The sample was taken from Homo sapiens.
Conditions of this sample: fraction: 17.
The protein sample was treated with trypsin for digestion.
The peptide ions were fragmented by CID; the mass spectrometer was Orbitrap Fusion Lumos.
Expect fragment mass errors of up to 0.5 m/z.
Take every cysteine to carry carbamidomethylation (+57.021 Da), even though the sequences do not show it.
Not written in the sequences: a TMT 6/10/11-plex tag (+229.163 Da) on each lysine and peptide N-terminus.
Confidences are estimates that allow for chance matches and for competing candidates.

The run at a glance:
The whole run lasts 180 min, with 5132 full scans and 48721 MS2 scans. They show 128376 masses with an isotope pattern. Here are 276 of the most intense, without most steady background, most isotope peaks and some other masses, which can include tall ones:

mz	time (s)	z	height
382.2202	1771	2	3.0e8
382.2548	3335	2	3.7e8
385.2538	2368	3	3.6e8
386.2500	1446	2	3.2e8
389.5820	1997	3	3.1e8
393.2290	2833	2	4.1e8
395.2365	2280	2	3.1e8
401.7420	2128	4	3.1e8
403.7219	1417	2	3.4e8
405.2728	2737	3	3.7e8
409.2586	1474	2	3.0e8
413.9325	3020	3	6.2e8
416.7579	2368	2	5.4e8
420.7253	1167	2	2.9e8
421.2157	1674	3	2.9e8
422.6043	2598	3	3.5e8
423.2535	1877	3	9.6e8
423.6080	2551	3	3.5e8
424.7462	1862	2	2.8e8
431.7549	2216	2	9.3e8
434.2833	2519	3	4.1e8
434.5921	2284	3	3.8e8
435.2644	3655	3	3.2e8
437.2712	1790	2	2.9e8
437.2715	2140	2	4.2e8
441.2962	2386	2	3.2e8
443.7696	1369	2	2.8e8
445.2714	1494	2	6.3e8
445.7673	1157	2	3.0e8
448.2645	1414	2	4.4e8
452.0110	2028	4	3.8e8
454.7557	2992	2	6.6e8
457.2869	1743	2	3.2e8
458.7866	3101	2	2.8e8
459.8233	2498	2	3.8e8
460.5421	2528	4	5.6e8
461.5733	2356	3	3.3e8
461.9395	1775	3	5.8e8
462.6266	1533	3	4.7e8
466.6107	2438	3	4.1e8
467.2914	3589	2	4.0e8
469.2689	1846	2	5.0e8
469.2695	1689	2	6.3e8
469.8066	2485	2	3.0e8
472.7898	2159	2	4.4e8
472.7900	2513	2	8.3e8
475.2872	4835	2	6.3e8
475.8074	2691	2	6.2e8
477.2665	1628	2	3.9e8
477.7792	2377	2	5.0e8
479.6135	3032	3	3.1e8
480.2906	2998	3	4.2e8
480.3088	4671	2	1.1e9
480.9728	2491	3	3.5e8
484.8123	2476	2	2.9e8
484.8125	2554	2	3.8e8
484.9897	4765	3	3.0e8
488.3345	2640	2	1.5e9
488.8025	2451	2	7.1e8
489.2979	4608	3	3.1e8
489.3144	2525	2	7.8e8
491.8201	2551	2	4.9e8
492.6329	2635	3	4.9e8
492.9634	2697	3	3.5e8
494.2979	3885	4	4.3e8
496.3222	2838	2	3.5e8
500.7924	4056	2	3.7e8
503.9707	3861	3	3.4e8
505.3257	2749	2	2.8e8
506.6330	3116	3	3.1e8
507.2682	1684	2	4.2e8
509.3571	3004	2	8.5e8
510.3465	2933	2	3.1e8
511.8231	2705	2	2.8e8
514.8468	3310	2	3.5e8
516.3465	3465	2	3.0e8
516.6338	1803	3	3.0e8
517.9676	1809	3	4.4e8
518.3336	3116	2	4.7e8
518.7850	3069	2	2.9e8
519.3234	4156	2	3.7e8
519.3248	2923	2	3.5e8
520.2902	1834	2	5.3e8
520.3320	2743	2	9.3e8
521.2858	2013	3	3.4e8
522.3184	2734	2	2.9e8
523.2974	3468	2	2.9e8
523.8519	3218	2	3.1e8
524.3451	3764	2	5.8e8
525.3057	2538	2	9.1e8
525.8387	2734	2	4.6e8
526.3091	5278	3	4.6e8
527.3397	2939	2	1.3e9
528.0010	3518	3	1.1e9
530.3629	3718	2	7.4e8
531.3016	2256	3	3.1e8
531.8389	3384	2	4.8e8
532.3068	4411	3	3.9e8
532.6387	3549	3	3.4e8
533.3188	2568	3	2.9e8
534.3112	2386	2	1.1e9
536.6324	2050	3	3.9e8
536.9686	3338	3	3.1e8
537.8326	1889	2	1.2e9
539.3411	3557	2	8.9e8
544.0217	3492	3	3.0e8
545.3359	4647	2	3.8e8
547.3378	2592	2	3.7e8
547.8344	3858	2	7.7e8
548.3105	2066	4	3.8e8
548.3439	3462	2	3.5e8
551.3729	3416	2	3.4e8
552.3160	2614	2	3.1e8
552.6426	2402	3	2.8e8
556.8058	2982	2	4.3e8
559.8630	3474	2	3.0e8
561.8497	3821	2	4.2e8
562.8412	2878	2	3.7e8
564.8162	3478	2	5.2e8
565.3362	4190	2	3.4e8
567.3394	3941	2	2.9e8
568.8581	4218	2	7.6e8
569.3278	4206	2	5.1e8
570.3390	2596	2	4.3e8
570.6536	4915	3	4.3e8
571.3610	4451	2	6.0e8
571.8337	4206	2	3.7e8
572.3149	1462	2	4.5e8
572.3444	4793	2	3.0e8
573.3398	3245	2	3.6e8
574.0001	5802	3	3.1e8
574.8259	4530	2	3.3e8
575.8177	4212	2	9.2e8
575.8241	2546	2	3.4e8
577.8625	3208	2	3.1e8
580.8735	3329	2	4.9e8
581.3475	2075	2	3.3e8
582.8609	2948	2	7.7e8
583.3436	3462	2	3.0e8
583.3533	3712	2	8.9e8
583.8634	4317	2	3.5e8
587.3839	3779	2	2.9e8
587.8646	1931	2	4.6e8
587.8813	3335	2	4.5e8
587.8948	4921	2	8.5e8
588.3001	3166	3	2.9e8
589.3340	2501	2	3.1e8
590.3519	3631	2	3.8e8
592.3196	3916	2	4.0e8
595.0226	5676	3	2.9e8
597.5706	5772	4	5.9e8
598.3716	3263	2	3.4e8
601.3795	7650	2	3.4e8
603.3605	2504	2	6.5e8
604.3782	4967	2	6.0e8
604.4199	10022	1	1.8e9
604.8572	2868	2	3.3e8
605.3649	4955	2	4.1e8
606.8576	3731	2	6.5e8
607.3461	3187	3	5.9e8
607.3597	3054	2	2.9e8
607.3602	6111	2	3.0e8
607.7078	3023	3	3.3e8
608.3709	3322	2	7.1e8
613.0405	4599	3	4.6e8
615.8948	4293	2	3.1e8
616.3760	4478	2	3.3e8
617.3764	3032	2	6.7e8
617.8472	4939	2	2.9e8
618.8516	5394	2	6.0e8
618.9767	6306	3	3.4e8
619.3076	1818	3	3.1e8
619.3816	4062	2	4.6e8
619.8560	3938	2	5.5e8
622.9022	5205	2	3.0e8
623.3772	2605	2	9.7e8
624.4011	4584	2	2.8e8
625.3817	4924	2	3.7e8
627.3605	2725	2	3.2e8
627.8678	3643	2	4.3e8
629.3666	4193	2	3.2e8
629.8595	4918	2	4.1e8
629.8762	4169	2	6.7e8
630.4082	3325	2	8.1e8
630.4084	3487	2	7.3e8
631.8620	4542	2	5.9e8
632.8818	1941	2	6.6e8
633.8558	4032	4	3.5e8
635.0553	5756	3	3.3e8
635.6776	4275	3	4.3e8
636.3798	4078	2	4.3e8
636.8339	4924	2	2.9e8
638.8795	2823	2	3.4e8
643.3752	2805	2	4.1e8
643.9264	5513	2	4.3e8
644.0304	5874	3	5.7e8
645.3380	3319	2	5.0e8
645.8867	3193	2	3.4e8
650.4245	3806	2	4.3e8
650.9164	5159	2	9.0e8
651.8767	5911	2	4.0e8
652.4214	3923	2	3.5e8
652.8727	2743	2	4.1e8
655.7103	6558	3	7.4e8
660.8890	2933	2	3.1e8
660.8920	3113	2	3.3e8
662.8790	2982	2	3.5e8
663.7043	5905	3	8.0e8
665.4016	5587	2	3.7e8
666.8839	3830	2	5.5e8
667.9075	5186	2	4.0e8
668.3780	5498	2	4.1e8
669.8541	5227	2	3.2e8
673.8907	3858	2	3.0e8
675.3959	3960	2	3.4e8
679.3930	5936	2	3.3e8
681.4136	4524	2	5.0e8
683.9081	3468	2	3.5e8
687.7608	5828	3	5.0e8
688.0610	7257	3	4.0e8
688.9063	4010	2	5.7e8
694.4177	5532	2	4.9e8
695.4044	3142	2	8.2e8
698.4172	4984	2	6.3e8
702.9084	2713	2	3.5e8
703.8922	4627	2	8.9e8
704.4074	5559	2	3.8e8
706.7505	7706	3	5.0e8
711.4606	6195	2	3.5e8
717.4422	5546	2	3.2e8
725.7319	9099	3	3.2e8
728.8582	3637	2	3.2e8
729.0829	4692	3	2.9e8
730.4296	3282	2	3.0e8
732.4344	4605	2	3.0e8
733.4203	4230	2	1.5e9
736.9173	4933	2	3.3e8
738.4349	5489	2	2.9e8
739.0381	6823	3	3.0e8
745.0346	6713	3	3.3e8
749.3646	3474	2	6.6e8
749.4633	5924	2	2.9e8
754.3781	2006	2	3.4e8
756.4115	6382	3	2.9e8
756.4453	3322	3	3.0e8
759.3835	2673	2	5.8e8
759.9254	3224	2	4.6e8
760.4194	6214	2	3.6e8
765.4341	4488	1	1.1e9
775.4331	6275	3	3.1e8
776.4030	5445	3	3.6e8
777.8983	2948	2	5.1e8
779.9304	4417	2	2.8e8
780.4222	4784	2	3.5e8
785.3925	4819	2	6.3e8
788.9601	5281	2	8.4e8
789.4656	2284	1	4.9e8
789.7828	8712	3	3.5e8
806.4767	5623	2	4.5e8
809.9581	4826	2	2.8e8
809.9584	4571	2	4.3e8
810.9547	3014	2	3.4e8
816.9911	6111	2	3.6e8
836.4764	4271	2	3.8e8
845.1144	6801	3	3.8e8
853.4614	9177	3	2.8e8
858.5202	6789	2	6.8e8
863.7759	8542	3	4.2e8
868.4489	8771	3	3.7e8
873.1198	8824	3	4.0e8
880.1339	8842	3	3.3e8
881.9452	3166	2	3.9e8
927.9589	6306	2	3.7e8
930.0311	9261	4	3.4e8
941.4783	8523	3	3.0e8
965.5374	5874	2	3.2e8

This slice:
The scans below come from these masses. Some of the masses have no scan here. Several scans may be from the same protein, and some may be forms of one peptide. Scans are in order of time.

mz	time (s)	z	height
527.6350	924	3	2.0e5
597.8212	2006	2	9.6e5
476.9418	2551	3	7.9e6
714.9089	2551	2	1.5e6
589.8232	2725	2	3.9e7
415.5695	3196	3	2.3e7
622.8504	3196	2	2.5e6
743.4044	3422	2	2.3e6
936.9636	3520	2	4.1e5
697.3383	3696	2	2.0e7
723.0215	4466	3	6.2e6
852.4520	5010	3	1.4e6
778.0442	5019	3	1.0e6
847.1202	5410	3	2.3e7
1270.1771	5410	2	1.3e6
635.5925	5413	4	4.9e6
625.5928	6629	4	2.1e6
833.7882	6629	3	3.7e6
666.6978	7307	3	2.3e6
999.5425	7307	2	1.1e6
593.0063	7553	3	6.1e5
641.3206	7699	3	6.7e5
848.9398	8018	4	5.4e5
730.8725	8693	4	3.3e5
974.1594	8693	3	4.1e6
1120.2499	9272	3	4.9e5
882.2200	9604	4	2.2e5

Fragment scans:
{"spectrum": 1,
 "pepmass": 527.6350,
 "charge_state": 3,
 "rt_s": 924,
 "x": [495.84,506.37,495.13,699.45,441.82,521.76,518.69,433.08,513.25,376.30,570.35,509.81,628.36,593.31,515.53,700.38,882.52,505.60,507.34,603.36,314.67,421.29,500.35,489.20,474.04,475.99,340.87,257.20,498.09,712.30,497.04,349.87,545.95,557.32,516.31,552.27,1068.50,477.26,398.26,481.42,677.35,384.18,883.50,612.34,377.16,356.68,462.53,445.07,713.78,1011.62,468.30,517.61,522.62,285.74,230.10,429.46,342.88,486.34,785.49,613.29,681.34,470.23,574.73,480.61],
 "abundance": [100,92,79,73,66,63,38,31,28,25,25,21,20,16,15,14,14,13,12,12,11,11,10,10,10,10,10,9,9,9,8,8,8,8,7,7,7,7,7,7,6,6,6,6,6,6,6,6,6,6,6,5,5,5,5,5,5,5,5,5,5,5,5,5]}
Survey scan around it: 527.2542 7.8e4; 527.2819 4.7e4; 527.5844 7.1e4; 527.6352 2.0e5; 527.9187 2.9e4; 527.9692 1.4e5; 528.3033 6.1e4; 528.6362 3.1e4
Ranking:
  QAQAAPSQGHK 0.99
From: Pleckstrin homology domain-containing family M member 1 (PLEKHM1, Q9Y4G2)
Annotation: y2^2 257.20 | y3^2 285.74 | b4^2 314.67 | y4^2 349.87 | y1 376.30 | y1 iso1 377.16 | y6^2 441.82 | y7-H2O^2 468.30 | y7^2 477.26 | b8^2 506.37 | y2 513.25 | prec-H2O^3 521.76 | b3 557.32 | y3 570.35 | b10^2 or y10-H2O^2 603.36 | y10^2 612.34 | b4 628.36 | b5 699.45 | b5 iso1 700.38 | y5 785.49 | y6 882.52 | b8 1011.62 | b9 1068.50

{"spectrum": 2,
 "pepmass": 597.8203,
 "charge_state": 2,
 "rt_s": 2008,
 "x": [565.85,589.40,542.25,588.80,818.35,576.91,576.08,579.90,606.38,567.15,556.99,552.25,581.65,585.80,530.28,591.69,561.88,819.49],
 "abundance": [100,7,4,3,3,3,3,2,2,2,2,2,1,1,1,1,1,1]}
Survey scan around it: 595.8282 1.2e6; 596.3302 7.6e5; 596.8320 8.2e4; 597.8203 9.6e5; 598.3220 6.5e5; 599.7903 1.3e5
Ranking:
  M(ox)NDTVTIR 0.90
From: Small ribosomal subunit protein eS24 (RPS24, P62847)
Annotation: prec-H2O^2 588.80 | b3 606.38 | y7 818.35 | y7 iso1 819.49

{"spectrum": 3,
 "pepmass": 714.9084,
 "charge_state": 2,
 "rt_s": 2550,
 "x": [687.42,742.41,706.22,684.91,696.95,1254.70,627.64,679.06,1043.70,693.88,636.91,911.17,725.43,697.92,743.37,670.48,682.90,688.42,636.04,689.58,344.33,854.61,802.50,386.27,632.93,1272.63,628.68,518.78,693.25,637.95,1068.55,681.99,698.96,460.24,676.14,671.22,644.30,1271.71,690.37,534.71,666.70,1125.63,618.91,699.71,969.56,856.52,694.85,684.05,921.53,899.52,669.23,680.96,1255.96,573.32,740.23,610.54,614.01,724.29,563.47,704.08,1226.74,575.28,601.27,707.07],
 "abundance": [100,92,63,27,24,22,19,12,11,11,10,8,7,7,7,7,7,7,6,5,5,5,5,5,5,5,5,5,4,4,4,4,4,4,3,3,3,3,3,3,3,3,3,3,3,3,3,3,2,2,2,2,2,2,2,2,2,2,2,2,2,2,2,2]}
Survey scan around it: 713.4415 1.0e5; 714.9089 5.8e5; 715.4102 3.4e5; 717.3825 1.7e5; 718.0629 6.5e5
Ranking:
  RQLDNIVGER 0.99
From: Keratin, type II cytoskeletal 6B (KRT6B, P04259) (or a close relative)
Annotation: b1 386.27 | y4 460.24 | y5 573.32 | b3-NH3 610.54 | b3 627.64 | b3 iso1 628.68 | y6-NH3 670.48 | y6 687.42 | y6 iso1 688.42 | prec-H2O^2 706.22 | b4-NH3 725.43 | b4 742.41 | b4 iso1 743.37 | y7 802.50 | b5 856.52 | b6 969.56 | y9 1043.70 | b7 1068.55 | b8 1125.63 | b9 1254.70

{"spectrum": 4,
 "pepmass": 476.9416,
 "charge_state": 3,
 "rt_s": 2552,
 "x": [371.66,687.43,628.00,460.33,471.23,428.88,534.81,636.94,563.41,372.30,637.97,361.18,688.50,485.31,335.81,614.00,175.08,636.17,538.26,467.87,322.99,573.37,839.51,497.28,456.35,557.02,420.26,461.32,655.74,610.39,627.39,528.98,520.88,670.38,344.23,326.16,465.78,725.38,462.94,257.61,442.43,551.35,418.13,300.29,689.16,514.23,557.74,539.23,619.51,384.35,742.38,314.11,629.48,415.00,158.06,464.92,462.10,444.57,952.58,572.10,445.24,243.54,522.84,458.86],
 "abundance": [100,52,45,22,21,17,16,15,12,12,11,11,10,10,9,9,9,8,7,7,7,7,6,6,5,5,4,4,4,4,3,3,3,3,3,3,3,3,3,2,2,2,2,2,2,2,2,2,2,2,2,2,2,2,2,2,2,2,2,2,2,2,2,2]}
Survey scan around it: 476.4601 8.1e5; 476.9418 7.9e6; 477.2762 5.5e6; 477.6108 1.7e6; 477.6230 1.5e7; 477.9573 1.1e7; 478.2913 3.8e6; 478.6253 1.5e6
Same neutral mass as scan 3, in a different charge state and at about the same time. The peaks in common include that scan's b3, y4, y5 and y6.
Ranking:
  RQLDNIVGER 0.99
From: Keratin, type II cytoskeletal 6B (KRT6B, P04259) (or a close relative)
Annotation: y1 175.08 | y3 361.18 | b4^2 371.66 | b5^2 428.88 | y4 460.33 | y4 iso1 461.32 | prec-H2O^3 471.23 | b6^2 485.31 | b7^2 534.81 | b8^2 563.41 | y5 573.37 | b3-NH3 610.39 | b3 627.39 | b9^2 628.00 | y6-NH3 670.38 | y6 687.43 | y6 iso1 688.50 | b5-NH3 839.51

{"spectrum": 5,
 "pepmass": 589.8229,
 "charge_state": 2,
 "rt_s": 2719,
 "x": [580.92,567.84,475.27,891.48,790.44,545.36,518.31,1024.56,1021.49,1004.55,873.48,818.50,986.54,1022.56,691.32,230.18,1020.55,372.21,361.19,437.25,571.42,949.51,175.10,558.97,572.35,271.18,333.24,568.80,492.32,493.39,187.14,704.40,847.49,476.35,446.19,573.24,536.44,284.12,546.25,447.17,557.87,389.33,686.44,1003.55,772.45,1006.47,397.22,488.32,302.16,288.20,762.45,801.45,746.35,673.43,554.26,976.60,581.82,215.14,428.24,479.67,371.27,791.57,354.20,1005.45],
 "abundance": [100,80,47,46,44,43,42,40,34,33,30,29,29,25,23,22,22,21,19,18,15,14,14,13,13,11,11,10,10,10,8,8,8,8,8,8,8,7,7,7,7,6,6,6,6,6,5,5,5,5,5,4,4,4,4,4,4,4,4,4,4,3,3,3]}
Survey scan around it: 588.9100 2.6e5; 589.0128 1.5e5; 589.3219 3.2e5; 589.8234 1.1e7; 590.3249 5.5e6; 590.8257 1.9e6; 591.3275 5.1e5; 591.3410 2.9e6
Ranking:
  MNDTVTIR 0.99
From: Small ribosomal subunit protein eS24 (RPS24, P62847)
Annotation: y1 175.10 | y2-NH3 271.18 | y2 288.20 | a1 333.24 | b1 361.19 | y3-H2O 371.27 | y3-NH3 372.21 | y3 389.33 | b2 475.27 | b2 iso1 476.35 | y4 488.32 | y5-H2O 571.42 | prec-H2O^2 580.92 | b4-H2O 673.43 | y6-H2O 686.44 | b4 691.32 | y6 704.40 | a5 762.45 | b5-H2O 772.45 | b5 790.44 | b5 iso1 791.57 | y7-NH3 801.45 | y7 818.50 | b6-H2O 873.48 | b6 891.48 | a7 976.60 | b7-H2O 986.54 | b7 1004.55 | b7 iso1 1005.45

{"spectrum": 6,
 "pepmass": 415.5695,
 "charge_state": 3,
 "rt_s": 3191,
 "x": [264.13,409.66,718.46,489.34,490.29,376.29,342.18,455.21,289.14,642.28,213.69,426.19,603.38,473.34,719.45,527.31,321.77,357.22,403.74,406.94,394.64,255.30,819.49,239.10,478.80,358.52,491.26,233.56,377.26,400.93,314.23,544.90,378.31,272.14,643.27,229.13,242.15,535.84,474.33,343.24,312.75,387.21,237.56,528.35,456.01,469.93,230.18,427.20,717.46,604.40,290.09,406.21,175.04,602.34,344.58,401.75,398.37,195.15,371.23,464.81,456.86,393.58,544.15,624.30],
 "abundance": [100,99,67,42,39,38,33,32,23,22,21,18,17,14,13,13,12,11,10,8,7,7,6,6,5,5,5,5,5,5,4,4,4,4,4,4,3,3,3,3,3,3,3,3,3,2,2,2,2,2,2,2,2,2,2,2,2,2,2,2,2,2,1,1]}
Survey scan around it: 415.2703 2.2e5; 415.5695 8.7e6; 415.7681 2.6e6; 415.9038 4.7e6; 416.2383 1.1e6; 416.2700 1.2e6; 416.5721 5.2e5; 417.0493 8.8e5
Ranking:
  FLIDTHNR 0.99
From: CD109 antigen (CD109, Q6YHK3)
Annotation: y1 175.04 | y3^2 213.69 | y4^2 264.13 | y2-NH3 272.14 | y2 289.14 | y5^2 321.77 | prec-H2O^3 409.66 | y3 426.19 | y3 iso1 427.20 | b6^2 478.80 | b7^2 535.84 | b3 603.38 | b3 iso1 604.40 | y5 642.28 | y5 iso1 643.27 | b4 718.46 | b4 iso1 719.45 | b5 819.49

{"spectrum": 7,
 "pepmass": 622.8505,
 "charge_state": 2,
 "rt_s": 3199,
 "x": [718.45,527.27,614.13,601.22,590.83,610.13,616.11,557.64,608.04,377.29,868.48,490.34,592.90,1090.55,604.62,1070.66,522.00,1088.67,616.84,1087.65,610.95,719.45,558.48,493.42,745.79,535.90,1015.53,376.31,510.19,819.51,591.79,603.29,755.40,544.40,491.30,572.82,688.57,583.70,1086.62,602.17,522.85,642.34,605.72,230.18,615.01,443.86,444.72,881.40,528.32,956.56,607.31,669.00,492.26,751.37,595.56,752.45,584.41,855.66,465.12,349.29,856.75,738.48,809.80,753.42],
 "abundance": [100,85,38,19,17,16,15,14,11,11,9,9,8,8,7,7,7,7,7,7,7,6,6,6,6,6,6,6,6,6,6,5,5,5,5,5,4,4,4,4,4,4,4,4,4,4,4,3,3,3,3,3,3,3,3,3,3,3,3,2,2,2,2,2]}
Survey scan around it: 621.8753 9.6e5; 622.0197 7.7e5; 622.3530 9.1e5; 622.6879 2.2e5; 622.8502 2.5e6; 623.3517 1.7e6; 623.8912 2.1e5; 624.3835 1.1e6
The same neutral mass as scan 6, at another charge and at about the same time. Shared peaks include scan 6's b4, b5 and y5.
Ranking:
  FLIDTHNR 0.99
From: CD109 antigen (CD109, Q6YHK3)
Annotation: a1 349.29 | b1 377.29 | b2 490.34 | y4 527.27 | y4 iso1 528.32 | prec-H2O^2 614.13 | y5 642.34 | b4 718.45 | b4 iso1 719.45 | y6 755.40 | b5 819.51 | y7 868.48 | b6 956.56 | b7 1070.66

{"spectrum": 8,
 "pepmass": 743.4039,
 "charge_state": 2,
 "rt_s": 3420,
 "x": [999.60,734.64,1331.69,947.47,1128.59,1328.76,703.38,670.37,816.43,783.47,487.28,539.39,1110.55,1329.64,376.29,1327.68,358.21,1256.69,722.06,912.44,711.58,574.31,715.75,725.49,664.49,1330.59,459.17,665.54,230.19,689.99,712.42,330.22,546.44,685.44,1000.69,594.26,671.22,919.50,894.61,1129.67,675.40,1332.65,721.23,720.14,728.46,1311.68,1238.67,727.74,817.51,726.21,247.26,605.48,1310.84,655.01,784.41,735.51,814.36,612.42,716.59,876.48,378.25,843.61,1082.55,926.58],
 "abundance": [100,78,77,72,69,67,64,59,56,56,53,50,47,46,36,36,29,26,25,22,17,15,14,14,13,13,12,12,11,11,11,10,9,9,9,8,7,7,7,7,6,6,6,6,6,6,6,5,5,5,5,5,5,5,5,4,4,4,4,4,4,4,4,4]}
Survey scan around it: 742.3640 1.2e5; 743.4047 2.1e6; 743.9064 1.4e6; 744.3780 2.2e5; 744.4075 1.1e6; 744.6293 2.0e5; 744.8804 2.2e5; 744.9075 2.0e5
Ranking:
  QESELMYK 0.99
From: MICAL-like protein 2 (MICALL2, Q8IY33)
Annotation: a1 330.22 | b1 358.21 | y1 376.29 | a2 459.17 | b2 487.28 | y2 539.39 | a3 546.44 | b3 574.31 | y3 670.37 | y3 iso1 671.22 | a4 675.40 | b4-H2O 685.44 | b4 703.38 | prec-H2O^2 734.64 | y4 783.47 | y4 iso1 784.41 | b5 816.43 | b5 iso1 817.51 | y5-H2O 894.61 | y5 912.44 | a6 919.50 | b6 947.47 | y6 999.60 | y6 iso1 1000.69 | a7 1082.55 | b7 1110.55 | y7 1128.59 | y7 iso1 1129.67

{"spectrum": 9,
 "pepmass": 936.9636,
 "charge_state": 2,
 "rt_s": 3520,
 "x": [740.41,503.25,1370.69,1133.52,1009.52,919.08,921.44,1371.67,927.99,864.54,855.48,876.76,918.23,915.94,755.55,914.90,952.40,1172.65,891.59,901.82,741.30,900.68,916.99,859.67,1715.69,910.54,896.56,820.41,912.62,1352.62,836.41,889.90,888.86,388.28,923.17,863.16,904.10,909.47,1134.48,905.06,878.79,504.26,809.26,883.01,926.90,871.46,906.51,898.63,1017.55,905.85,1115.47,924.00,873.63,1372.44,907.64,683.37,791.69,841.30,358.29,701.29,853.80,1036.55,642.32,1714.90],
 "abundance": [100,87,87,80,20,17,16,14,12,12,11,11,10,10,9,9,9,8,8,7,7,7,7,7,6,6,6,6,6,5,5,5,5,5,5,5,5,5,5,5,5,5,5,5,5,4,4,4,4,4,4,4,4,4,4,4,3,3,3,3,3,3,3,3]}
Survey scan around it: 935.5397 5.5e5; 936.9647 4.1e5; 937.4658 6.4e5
Ranking:
  GTDPTYGPN(deam)GCFK 0.99
From: Inhibitor of nuclear factor kappa-B kinase subunit beta (IKBKB, O14920)
Annotation: y1-H2O 358.29 | b2 388.28 | b3 503.25 | b3 iso1 504.26 | b5 701.29 | y4 740.41 | y4 iso1 741.30 | a6 836.41 | y5 855.48 | b6 864.54 | b7 921.44 | prec-H2O^2 927.99 | y6 952.40 | y7 1009.52 | b9-H2O 1115.47 | b9 1133.52 | b9 iso1 1134.48 | y8 1172.65 | y10-H2O 1352.62 | y10 1370.69 | y10 iso1 1371.67

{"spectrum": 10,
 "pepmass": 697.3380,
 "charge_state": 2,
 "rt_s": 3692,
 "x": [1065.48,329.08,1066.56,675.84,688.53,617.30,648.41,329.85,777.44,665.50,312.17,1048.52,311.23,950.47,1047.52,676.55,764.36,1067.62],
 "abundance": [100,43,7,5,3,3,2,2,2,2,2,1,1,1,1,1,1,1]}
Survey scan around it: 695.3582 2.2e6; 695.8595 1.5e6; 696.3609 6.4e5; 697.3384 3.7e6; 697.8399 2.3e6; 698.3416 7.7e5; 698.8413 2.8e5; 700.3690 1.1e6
Ranking:
  SNGEFWDPGR 0.90
From: CD109 antigen (CD109, Q6YHK3)
Annotation: y3-NH3 312.17 | y3 329.08 | b4 617.30 | prec-H2O^2 688.53 | b5 764.36 | b6 950.47 | b7 1065.48 | b7 iso1 1066.56

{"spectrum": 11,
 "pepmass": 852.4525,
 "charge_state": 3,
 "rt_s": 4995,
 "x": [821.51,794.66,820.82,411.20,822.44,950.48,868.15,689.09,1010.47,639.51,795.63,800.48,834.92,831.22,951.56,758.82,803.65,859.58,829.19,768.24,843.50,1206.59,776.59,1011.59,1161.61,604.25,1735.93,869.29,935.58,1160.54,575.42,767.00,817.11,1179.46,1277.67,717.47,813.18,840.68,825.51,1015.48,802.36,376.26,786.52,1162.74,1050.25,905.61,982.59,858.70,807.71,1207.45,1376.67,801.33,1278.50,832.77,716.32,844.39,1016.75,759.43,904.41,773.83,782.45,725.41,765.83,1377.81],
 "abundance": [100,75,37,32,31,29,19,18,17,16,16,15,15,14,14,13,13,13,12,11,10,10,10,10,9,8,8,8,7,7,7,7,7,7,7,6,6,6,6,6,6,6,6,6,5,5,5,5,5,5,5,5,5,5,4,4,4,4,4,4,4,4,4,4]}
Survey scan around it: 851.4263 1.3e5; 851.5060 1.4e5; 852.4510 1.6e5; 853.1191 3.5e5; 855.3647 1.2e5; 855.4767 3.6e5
Ranking:
  SEEPGAPLPVAVGTAEPGGSM(ox)K 0.90
From: Smoothelin (SMTN, P53814)
Annotation: y1 376.26 | y6^2 411.20 | b3 575.42 | b11^2 639.51 | b12^2 689.09 | b13^2 717.47 | b14-H2O^2 758.82 | b14^2 768.24 | b6-H2O 782.45 | b15-H2O^2 794.66 | b6 800.48 | b6 iso1 801.33 | b15^2 803.65 | y6 821.51 | y6 iso1 822.44 | b16^2 868.15 | y7 950.48 | y7 iso1 951.56 | b8 1010.47 | b8 iso1 1011.59 | y10-H2O 1161.61 | y10-H2O iso1 1162.74 | y10 1179.46 | b10 1206.59 | b10 iso1 1207.45 | b11 1277.67 | b12 1376.67 | b12 iso1 1377.81

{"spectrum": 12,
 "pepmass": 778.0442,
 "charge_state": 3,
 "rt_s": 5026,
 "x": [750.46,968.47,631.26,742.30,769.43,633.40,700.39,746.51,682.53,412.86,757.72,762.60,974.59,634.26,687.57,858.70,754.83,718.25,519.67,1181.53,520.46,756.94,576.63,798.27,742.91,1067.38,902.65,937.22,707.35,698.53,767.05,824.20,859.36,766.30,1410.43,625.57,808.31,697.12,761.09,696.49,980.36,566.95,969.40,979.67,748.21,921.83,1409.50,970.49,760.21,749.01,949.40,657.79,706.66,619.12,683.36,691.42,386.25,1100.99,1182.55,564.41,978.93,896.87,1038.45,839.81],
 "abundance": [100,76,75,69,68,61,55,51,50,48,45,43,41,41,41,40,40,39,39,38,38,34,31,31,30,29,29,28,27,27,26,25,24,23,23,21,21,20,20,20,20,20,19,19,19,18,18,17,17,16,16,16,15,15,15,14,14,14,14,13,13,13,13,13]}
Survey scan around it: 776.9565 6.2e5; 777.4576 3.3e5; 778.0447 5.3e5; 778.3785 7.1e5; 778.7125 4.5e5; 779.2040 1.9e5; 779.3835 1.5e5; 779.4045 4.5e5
Ranking:
  DDLNHVDLNVCTSFSGPGR 0.99
From: CD109 antigen (CD109, Q6YHK3)
Annotation: y4 386.25 | b5^2 412.86 | b7^2 519.67 | b8^2 576.63 | b9^2 633.40 | b4 687.57 | y13-H2O^2 696.49 | y7 707.35 | y14^2 754.83 | y8 808.31 | y17^2 937.22 | y9 968.47 | y9 iso1 969.40 | b7 1038.45 | y10 1067.38 | y11 1181.53 | y11 iso1 1182.55 | y13 1409.50

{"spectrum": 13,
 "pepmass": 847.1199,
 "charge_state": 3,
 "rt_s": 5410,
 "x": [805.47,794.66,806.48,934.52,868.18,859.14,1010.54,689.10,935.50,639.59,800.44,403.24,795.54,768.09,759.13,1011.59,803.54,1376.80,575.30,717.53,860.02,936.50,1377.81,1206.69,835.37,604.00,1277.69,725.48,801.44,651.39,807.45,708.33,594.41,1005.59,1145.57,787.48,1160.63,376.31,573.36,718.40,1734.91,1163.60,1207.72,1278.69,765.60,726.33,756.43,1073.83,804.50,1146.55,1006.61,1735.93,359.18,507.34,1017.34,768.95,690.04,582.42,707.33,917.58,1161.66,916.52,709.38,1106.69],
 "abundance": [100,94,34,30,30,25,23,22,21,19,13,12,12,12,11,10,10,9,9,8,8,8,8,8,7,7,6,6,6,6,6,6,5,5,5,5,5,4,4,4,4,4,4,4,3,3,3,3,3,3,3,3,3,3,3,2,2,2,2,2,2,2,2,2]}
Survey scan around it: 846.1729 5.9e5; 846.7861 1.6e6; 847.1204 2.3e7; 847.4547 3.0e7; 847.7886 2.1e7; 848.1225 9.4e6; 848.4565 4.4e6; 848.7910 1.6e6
Compared with scan 11, this peptide measures about 16.00 Da lighter. Recurring here: that scan's b11^2, b12, b12^2, b13^2, b14^2, b15^2, b16^2 and y1. Moved by the same mass, divided by the ion's charge: that scan's y6 to 805.47, y6^2 to 403.24, y7 to 934.52, y10 to 1163.60.
Ranking:
  SEEPGAPLPVAVGTAEPGGSMK 0.99
From: Smoothelin (SMTN, P53814)
Annotation: y1 376.31 | y6^2 403.24 | y2 507.34 | b3 575.30 | y10^2 582.42 | y3 594.41 | b11^2 639.59 | y4 651.39 | b12^2 689.10 | b13^2 717.53 | y14-H2O^2 756.43 | b14-H2O^2 759.13 | y14^2 765.60 | b14^2 768.09 | y6-H2O 787.48 | b15-H2O^2 794.66 | b6 800.44 | b6 iso1 801.44 | b15^2 803.54 | y6 805.47 | y6 iso1 806.48 | b16-H2O^2 859.14 | b16^2 868.18 | y7-NH3 917.58 | y7 934.52 | y7 iso1 935.50 | y8 1005.59 | y8 iso1 1006.61 | b8 1010.54 | b8 iso1 1011.59 | y9 1106.69 | y10-H2O 1145.57 | y10 1163.60 | b10 1206.69 | b10 iso1 1207.72 | b11 1277.69 | b11 iso1 1278.69 | b12 1376.80 | b12 iso1 1377.81 | b16 1734.91 | b16 iso1 1735.93

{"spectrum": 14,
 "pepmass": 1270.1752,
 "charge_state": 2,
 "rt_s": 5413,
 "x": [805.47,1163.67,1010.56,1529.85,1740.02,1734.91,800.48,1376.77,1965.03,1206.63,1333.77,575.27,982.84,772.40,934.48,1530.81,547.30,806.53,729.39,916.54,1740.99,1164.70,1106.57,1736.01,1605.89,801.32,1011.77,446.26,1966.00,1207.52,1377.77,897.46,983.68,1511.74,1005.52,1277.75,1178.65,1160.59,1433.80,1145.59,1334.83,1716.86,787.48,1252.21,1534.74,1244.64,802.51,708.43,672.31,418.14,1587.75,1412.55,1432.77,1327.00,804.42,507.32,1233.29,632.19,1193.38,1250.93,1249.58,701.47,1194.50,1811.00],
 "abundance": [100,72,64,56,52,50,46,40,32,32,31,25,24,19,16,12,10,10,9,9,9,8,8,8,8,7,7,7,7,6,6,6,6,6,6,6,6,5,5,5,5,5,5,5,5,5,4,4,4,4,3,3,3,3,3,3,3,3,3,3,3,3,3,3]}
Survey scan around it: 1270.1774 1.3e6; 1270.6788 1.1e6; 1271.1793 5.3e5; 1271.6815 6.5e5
Same neutral mass as scan 13, in a different charge state and at about the same time. Recurring here: scan 13's b12, b16, y2, y6, y7, y8, y9 and y10.
Ranking:
  SEEPGAPLPVAVGTAEPGGSMK 0.99
From: Smoothelin (SMTN, P53814)
Annotation: a2 418.14 | b2 446.26 | y2 507.32 | a3 547.30 | b3 575.27 | b4 672.31 | a5 701.47 | y5 708.43 | b5 729.39 | a6 772.40 | y6-H2O 787.48 | b6 800.48 | b6 iso1 801.32 | y6 805.47 | y6 iso1 806.53 | b7 897.46 | y7-H2O 916.54 | y7 934.48 | y19^2 982.84 | y8 1005.52 | b8 1010.56 | y9 1106.57 | y10-H2O 1145.59 | y10 1163.67 | y10 iso1 1164.70 | a10 1178.65 | b10 1206.63 | b10 iso1 1207.52 | y11-H2O 1244.64 | b11 1277.75 | y12 1333.77 | y12 iso1 1334.83 | b12 1376.77 | b12 iso1 1377.77 | y13 1432.77 | b13 1433.80 | y14-H2O 1511.74 | y14 1529.85 | y14 iso1 1530.81 | b14 1534.74 | b15 1605.89 | b16-H2O 1716.86 | b16 1734.91 | b16 iso1 1736.01 | y16 1740.02 | y16 iso1 1740.99 | y17 1811.00 | y19 1965.03 | y19 iso1 1966.00

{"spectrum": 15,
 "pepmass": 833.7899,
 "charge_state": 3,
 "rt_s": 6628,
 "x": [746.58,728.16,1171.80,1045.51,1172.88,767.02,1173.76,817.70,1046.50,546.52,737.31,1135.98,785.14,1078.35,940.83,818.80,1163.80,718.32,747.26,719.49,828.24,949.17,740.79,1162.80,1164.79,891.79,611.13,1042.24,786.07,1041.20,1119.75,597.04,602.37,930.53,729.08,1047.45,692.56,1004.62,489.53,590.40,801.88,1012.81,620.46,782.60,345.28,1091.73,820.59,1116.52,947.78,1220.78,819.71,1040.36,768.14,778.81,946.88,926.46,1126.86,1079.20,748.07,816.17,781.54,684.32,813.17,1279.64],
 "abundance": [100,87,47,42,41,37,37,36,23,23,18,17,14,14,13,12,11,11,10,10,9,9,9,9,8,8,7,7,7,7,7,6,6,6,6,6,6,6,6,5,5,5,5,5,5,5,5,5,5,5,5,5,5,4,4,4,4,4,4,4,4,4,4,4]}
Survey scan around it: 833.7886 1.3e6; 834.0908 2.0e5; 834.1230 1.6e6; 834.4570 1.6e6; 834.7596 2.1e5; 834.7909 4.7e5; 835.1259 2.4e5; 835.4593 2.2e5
Ranking:
  DMNQVLDAYENKKPF 0.99
From: Tryptophan--tRNA ligase, cytoplasmic (WARS1, P23381)
Annotation: b1 345.28 | y5^2 546.52 | b3 590.40 | y3 620.46 | y7^2 692.56 | b4 718.32 | y8^2 728.16 | b13^3 746.58 | b5 817.70 | b5 iso1 818.80 | y11^2 891.79 | b6 930.53 | b12^2 940.83 | y13^2 1012.81 | b7 1045.51 | b7 iso1 1046.50 | y14^2 1078.35 | y5 1091.73 | b8 1116.52 | y6 1220.78 | b9 1279.64

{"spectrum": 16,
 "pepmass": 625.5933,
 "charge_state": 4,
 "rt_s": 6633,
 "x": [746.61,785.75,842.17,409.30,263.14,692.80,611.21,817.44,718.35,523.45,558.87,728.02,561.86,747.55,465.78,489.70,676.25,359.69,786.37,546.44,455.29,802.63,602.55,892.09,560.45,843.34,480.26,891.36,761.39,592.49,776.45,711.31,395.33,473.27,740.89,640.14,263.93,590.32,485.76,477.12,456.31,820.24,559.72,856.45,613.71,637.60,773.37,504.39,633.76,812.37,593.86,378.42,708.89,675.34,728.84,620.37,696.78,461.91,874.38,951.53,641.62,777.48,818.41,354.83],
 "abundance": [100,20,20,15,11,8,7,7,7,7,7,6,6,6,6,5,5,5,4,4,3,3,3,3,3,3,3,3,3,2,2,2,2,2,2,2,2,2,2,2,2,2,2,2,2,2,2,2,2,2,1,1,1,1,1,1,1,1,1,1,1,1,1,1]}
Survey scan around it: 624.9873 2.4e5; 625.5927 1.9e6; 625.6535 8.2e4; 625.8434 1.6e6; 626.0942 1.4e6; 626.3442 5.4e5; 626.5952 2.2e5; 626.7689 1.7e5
Same neutral mass as scan 15, in a different charge state and at about the same time. Shared peaks include scan 15's b4, b5, b13^3 and y8^2.
Ranking:
  DMNQVLDAYENKKPF 0.99
From: Tryptophan--tRNA ligase, cytoplasmic (WARS1, P23381)
Annotation: y2 263.14 | b5^2 409.30 | b7^2 523.45 | b8^2 558.87 | b4 718.35 | y8^2 728.02 | b13^3 746.61 | y9^2 785.75 | b5 817.44 | b5 iso1 818.41 | y10^2 842.17

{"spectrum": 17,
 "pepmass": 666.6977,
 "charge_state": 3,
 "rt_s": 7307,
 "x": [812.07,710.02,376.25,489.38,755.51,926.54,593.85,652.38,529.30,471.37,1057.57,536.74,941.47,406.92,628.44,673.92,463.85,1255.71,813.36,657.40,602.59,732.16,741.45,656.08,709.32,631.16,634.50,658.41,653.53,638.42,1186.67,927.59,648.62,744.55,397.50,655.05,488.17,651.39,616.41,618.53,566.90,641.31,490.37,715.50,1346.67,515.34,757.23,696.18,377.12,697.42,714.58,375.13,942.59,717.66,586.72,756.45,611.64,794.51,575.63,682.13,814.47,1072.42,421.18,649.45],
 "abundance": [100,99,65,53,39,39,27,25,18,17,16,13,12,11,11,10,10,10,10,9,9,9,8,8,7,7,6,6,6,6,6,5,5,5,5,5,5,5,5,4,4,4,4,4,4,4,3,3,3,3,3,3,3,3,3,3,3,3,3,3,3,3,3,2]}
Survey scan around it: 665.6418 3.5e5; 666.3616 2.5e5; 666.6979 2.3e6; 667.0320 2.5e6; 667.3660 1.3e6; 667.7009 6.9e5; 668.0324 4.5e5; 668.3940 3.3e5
Ranking:
  LALNDGLMECYLK 0.99
From: Pleckstrin homology domain-containing family M member 1 (PLEKHM1, Q9Y4G2)
Annotation: y1 376.25 | y1 iso1 377.12 | y4^2 or b6^2 406.92 | b7^2 463.85 | y2-H2O or y5^2 471.37 | y2 489.38 | y2 iso1 490.37 | b8^2 529.30 | y6^2 536.74 | b4 641.31 | y3 652.38 | y3 iso1 653.53 | b10^2 673.92 | b11^2 755.51 | y4-H2O 794.51 | b12^2 812.07 | b6 813.36 | b6 iso1 814.47 | b7 926.54 | b7 iso1 927.59 | y5 941.47 | y5 iso1 942.59 | b8 1057.57 | y6 1072.42 | b9 1186.67 | b10 1346.67

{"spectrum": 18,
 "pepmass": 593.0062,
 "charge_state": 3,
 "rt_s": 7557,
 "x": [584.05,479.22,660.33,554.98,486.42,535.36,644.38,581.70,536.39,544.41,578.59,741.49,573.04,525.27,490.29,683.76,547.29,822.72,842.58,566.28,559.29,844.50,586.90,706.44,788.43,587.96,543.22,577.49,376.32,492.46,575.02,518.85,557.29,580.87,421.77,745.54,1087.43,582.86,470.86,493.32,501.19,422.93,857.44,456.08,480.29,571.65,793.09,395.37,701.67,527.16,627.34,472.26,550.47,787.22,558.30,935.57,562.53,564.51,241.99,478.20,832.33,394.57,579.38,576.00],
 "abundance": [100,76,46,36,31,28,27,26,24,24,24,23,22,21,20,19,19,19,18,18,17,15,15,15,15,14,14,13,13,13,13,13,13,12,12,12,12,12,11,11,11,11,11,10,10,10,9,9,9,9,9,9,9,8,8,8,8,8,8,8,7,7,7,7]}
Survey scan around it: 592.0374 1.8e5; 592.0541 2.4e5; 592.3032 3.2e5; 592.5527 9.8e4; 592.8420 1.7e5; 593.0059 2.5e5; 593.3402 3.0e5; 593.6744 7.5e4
Ranking:
  IVEGLTFQGLDSLR 0.95
From: Leucine-rich repeats and immunoglobulin-like domains protein 2 (LRIG2, O94898)
Annotation: y7^2 394.57 | y4-H2O 472.26 | b7-H2O^2 486.42 | y4 490.29 | y9^2 518.85 | b8-H2O^2 550.47 | b8^2 559.29 | b10^2 644.38 | y6 660.33 | b5 741.49 | b12^2 745.54 | y7 788.43 | b13-H2O^2 793.09 | b6 842.58 | y8 935.57

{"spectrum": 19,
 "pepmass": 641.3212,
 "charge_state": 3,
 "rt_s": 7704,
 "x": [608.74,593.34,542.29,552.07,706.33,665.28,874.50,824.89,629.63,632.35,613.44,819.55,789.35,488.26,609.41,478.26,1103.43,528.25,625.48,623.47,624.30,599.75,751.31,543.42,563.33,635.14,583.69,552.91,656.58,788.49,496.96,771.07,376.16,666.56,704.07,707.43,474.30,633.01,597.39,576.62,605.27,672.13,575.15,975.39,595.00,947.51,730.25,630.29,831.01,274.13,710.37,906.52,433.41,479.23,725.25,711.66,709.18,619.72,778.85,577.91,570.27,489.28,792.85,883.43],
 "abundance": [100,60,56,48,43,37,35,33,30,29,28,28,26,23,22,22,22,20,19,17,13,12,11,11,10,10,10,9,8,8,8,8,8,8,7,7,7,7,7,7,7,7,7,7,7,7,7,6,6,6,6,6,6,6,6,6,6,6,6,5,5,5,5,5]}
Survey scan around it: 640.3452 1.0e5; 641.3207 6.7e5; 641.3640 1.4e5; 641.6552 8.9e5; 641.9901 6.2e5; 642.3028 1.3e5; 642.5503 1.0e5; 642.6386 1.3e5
Ranking:
  ADEDEWQLLDGFVR 0.99
From: GATOR1 complex protein DEPDC5 (DEPDC5, O75140)
Annotation: y2 274.13 | y8^2 474.30 | y4 478.26 | y4 iso1 479.23 | b6^2 488.26 | b3-NH3 528.25 | b7^2 552.07 | y5 593.34 | b8-H2O^2 599.75 | b8^2 608.74 | b9-H2O^2 656.58 | b9^2 665.28 | y6 706.33 | y6 iso1 707.43 | b11^2 751.31 | b5 789.35 | y7 819.55 | b12^2 824.89 | b13^2 874.50 | y8 947.51 | b6 975.39 | b7 1103.43

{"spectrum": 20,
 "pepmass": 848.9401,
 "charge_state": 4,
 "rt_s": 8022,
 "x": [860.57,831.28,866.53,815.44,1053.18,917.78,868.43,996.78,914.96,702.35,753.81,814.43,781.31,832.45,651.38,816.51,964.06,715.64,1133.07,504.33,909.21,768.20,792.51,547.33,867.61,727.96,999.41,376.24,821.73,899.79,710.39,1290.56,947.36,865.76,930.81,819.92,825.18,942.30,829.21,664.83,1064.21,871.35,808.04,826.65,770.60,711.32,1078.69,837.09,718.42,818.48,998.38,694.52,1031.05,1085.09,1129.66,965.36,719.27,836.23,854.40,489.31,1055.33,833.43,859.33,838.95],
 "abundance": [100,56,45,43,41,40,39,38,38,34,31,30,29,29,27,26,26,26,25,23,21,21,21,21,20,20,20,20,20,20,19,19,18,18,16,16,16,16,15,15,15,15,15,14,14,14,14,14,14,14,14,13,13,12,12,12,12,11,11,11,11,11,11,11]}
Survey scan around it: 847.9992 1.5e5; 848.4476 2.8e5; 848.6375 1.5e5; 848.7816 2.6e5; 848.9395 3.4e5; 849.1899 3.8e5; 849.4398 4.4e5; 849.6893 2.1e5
Ranking:
  DKLSNPLDICYDVLCENAYFQK 0.95
From: WD repeat-containing protein 11 (WDR11, Q9BZH6)
Annotation: y1 376.24 | y2 504.33 | y3 651.38 | b2 702.35 | b9^2 727.96 | b10^2 808.04 | y4 814.43 | b3 815.44 | b3 iso1 816.51 | y5-NH3 868.43 | b13^2 996.78 | b14^2 1053.18 | b15^2 1133.07

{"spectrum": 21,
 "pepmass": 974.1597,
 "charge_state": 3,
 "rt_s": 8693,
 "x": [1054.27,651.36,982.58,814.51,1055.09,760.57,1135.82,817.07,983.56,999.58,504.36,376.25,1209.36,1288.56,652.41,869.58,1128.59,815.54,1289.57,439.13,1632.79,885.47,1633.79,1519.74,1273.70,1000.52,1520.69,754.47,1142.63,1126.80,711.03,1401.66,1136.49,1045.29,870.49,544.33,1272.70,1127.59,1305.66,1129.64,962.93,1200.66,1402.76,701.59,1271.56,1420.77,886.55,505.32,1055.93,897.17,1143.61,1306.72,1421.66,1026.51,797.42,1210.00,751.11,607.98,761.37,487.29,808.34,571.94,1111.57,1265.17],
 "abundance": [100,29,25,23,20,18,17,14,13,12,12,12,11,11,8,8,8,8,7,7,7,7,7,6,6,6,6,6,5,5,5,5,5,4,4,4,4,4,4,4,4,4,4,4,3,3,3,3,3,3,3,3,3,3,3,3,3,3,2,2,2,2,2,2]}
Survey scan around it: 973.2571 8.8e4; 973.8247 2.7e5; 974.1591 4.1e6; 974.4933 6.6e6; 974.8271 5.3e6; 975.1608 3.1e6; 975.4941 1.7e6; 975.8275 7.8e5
Against scan 20, the neutral mass is about 472.27 Da lighter. Shared peaks include that scan's y1, y2, y3 and y4. Shifted by that mass, divided by the ion's charge: scan 20's b13^2 to 760.57 (b11^2 here), b14^2 to 817.07 (b12^2 here), b15^2 to 897.17 (b13^2 here).
Ranking:
  LSNPLDICYDVLCENAYFQK 0.99
From: WD repeat-containing protein 11 (WDR11, Q9BZH6)
Annotation: y1 376.25 | y2-NH3 487.29 | y2 504.36 | y2 iso1 505.32 | b3 544.33 | y3 651.36 | y3 iso1 652.41 | b10^2 711.03 | y10^2 751.11 | b5 754.47 | b11^2 760.57 | y4-NH3 797.42 | y4 814.51 | y4 iso1 815.54 | b12^2 817.07 | b6 869.58 | b6 iso1 870.49 | y5 885.47 | y5 iso1 886.55 | b13^2 897.17 | b7 982.58 | b7 iso1 983.56 | y6 999.58 | y6 iso1 1000.52 | y14^2 1026.51 | b16^2 1054.27 | y7-NH3 1111.57 | y7 1128.59 | y7 iso1 1129.64 | b17^2 1135.82 | b8 1142.63 | b8 iso1 1143.61 | b18^2 1209.36 | y8-NH3 1271.56 | y8 1288.56 | b9 1305.66 | b9 iso1 1306.72 | y9 1401.66 | b10 1420.77 | b10 iso1 1421.66 | b11 1519.74 | b11 iso1 1520.69 | b12 1632.79 | b12 iso1 1633.79

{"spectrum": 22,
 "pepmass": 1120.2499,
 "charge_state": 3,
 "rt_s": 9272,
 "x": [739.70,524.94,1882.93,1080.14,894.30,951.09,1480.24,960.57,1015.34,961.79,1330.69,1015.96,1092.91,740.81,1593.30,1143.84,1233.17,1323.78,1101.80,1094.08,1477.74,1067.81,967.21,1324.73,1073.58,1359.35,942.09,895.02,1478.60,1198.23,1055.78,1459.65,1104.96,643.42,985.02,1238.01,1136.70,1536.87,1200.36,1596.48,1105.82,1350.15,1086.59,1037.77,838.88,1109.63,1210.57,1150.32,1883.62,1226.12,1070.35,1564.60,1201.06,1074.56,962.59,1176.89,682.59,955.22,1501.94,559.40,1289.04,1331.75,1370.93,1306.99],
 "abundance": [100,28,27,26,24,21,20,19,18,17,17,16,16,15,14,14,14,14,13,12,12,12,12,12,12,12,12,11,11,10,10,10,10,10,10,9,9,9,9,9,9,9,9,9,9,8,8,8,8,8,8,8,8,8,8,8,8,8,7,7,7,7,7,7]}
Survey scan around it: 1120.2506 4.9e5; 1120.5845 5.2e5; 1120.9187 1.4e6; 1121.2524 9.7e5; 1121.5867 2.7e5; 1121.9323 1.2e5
Ranking:
  SSRPEFDWQDPLVLEEQLTTDEILIR 0.90
From: Glutaryl-CoA dehydrogenase, mitochondrial (GCDH, Q92947)
Annotation: b7^2 524.94 | y5 643.42 | b10^2 739.70 | b13^2 894.30 | y8 960.57 | y9 1073.58 | y9 iso1 1074.56 | b17^2 1143.84 | b18^2 1200.36 | y11 1330.69 | y11 iso1 1331.75 | y12 or b10-H2O 1459.65 | b10 1477.74 | b25^2 1593.30

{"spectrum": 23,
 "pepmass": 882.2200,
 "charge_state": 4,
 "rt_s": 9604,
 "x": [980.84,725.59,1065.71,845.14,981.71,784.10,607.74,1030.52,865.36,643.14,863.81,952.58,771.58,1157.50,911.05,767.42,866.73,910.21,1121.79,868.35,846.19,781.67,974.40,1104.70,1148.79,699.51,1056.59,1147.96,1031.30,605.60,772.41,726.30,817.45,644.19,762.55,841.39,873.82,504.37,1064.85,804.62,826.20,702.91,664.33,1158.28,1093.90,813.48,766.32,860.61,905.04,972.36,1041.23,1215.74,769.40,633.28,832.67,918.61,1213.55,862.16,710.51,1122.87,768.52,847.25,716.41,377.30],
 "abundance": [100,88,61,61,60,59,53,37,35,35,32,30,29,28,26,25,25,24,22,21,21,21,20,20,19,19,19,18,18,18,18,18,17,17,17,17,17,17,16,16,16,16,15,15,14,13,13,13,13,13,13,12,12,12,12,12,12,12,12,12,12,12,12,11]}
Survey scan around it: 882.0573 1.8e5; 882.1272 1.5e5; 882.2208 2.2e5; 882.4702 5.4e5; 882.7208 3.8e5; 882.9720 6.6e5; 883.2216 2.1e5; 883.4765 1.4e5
Ranking:
  ELDQGSLCTSFVGTLQYLAPELLEQQK 0.90
From: Inhibitor of nuclear factor kappa-B kinase subunit beta (IKBKB, O14920)
Annotation: y2 504.37 | y9^2 643.14 | y10^2 699.51 | b12^2 784.10 | b6-H2O 841.39 | y12^2 845.14 | y15^2 980.84 | y16^2 1030.52 | b18^2 1121.79 | y8 1213.55

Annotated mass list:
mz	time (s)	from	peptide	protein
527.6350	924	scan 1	QAQAAPSQGHK	PLEKHM1
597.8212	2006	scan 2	M(ox)NDTVTIR	RPS24
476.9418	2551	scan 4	RQLDNIVGER	KRT6B (or a close relative)
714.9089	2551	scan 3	RQLDNIVGER	KRT6B (or a close relative)
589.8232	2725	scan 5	MNDTVTIR	RPS24
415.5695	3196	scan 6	FLIDTHNR	CD109
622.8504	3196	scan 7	FLIDTHNR	CD109
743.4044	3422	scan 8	QESELMYK	MICALL2
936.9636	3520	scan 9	GTDPTYGPN(deam)GCFK	IKBKB
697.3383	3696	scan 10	SNGEFWDPGR	CD109
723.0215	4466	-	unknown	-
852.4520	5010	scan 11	SEEPGAPLPVAVGTAEPGGSM(ox)K	SMTN
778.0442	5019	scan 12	DDLNHVDLNVCTSFSGPGR	CD109
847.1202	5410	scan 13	SEEPGAPLPVAVGTAEPGGSMK	SMTN
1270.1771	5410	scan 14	SEEPGAPLPVAVGTAEPGGSMK	SMTN
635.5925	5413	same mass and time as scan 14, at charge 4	SEEPGAPLPVAVGTAEPGGSMK	SMTN
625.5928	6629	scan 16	DMNQVLDAYENKKPF	WARS1
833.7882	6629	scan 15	DMNQVLDAYENKKPF	WARS1
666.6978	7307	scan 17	LALNDGLMECYLK	PLEKHM1
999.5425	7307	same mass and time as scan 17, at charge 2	LALNDGLMECYLK	PLEKHM1
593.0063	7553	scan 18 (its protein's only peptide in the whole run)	IVEGLTFQGLDSLR	LRIG2 (rests on one peptide)
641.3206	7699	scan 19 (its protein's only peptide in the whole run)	ADEDEWQLLDGFVR	DEPDC5 (rests on one peptide)
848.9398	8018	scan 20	DKLSNPLDICYDVLCENAYFQK	WDR11
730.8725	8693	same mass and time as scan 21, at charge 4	LSNPLDICYDVLCENAYFQK	WDR11
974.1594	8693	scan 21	LSNPLDICYDVLCENAYFQK	WDR11
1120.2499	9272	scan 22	SSRPEFDWQDPLVLEEQLTTDEILIR	GCDH
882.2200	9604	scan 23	ELDQGSLCTSFVGTLQYLAPELLEQQK	IKBKB

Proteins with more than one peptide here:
- Scans 1 and 17: 2 peptides of Pleckstrin homology domain-containing family M member 1 (PLEKHM1, Q9Y4G2). These scans cover residues 124-136 and 506-516 of its 1056 residues.
- Scans 6, 7, 10 and 12: 3 peptides of CD109 antigen (CD109, Q6YHK3). These scans cover residues 1023-1032, 1220-1227 and 1292-1310 of its 1445 residues.
- Scans 9 and 23: 2 peptides of Inhibitor of nuclear factor kappa-B kinase subunit beta (IKBKB, O14920). These scans cover residues 172-198 and 289-301 of its 756 residues.
- Scans 20 and 21: 2 peptides of WD repeat-containing protein 11 (WDR11, Q9BZH6). These scans cover residues 957-978 of its 1224 residues.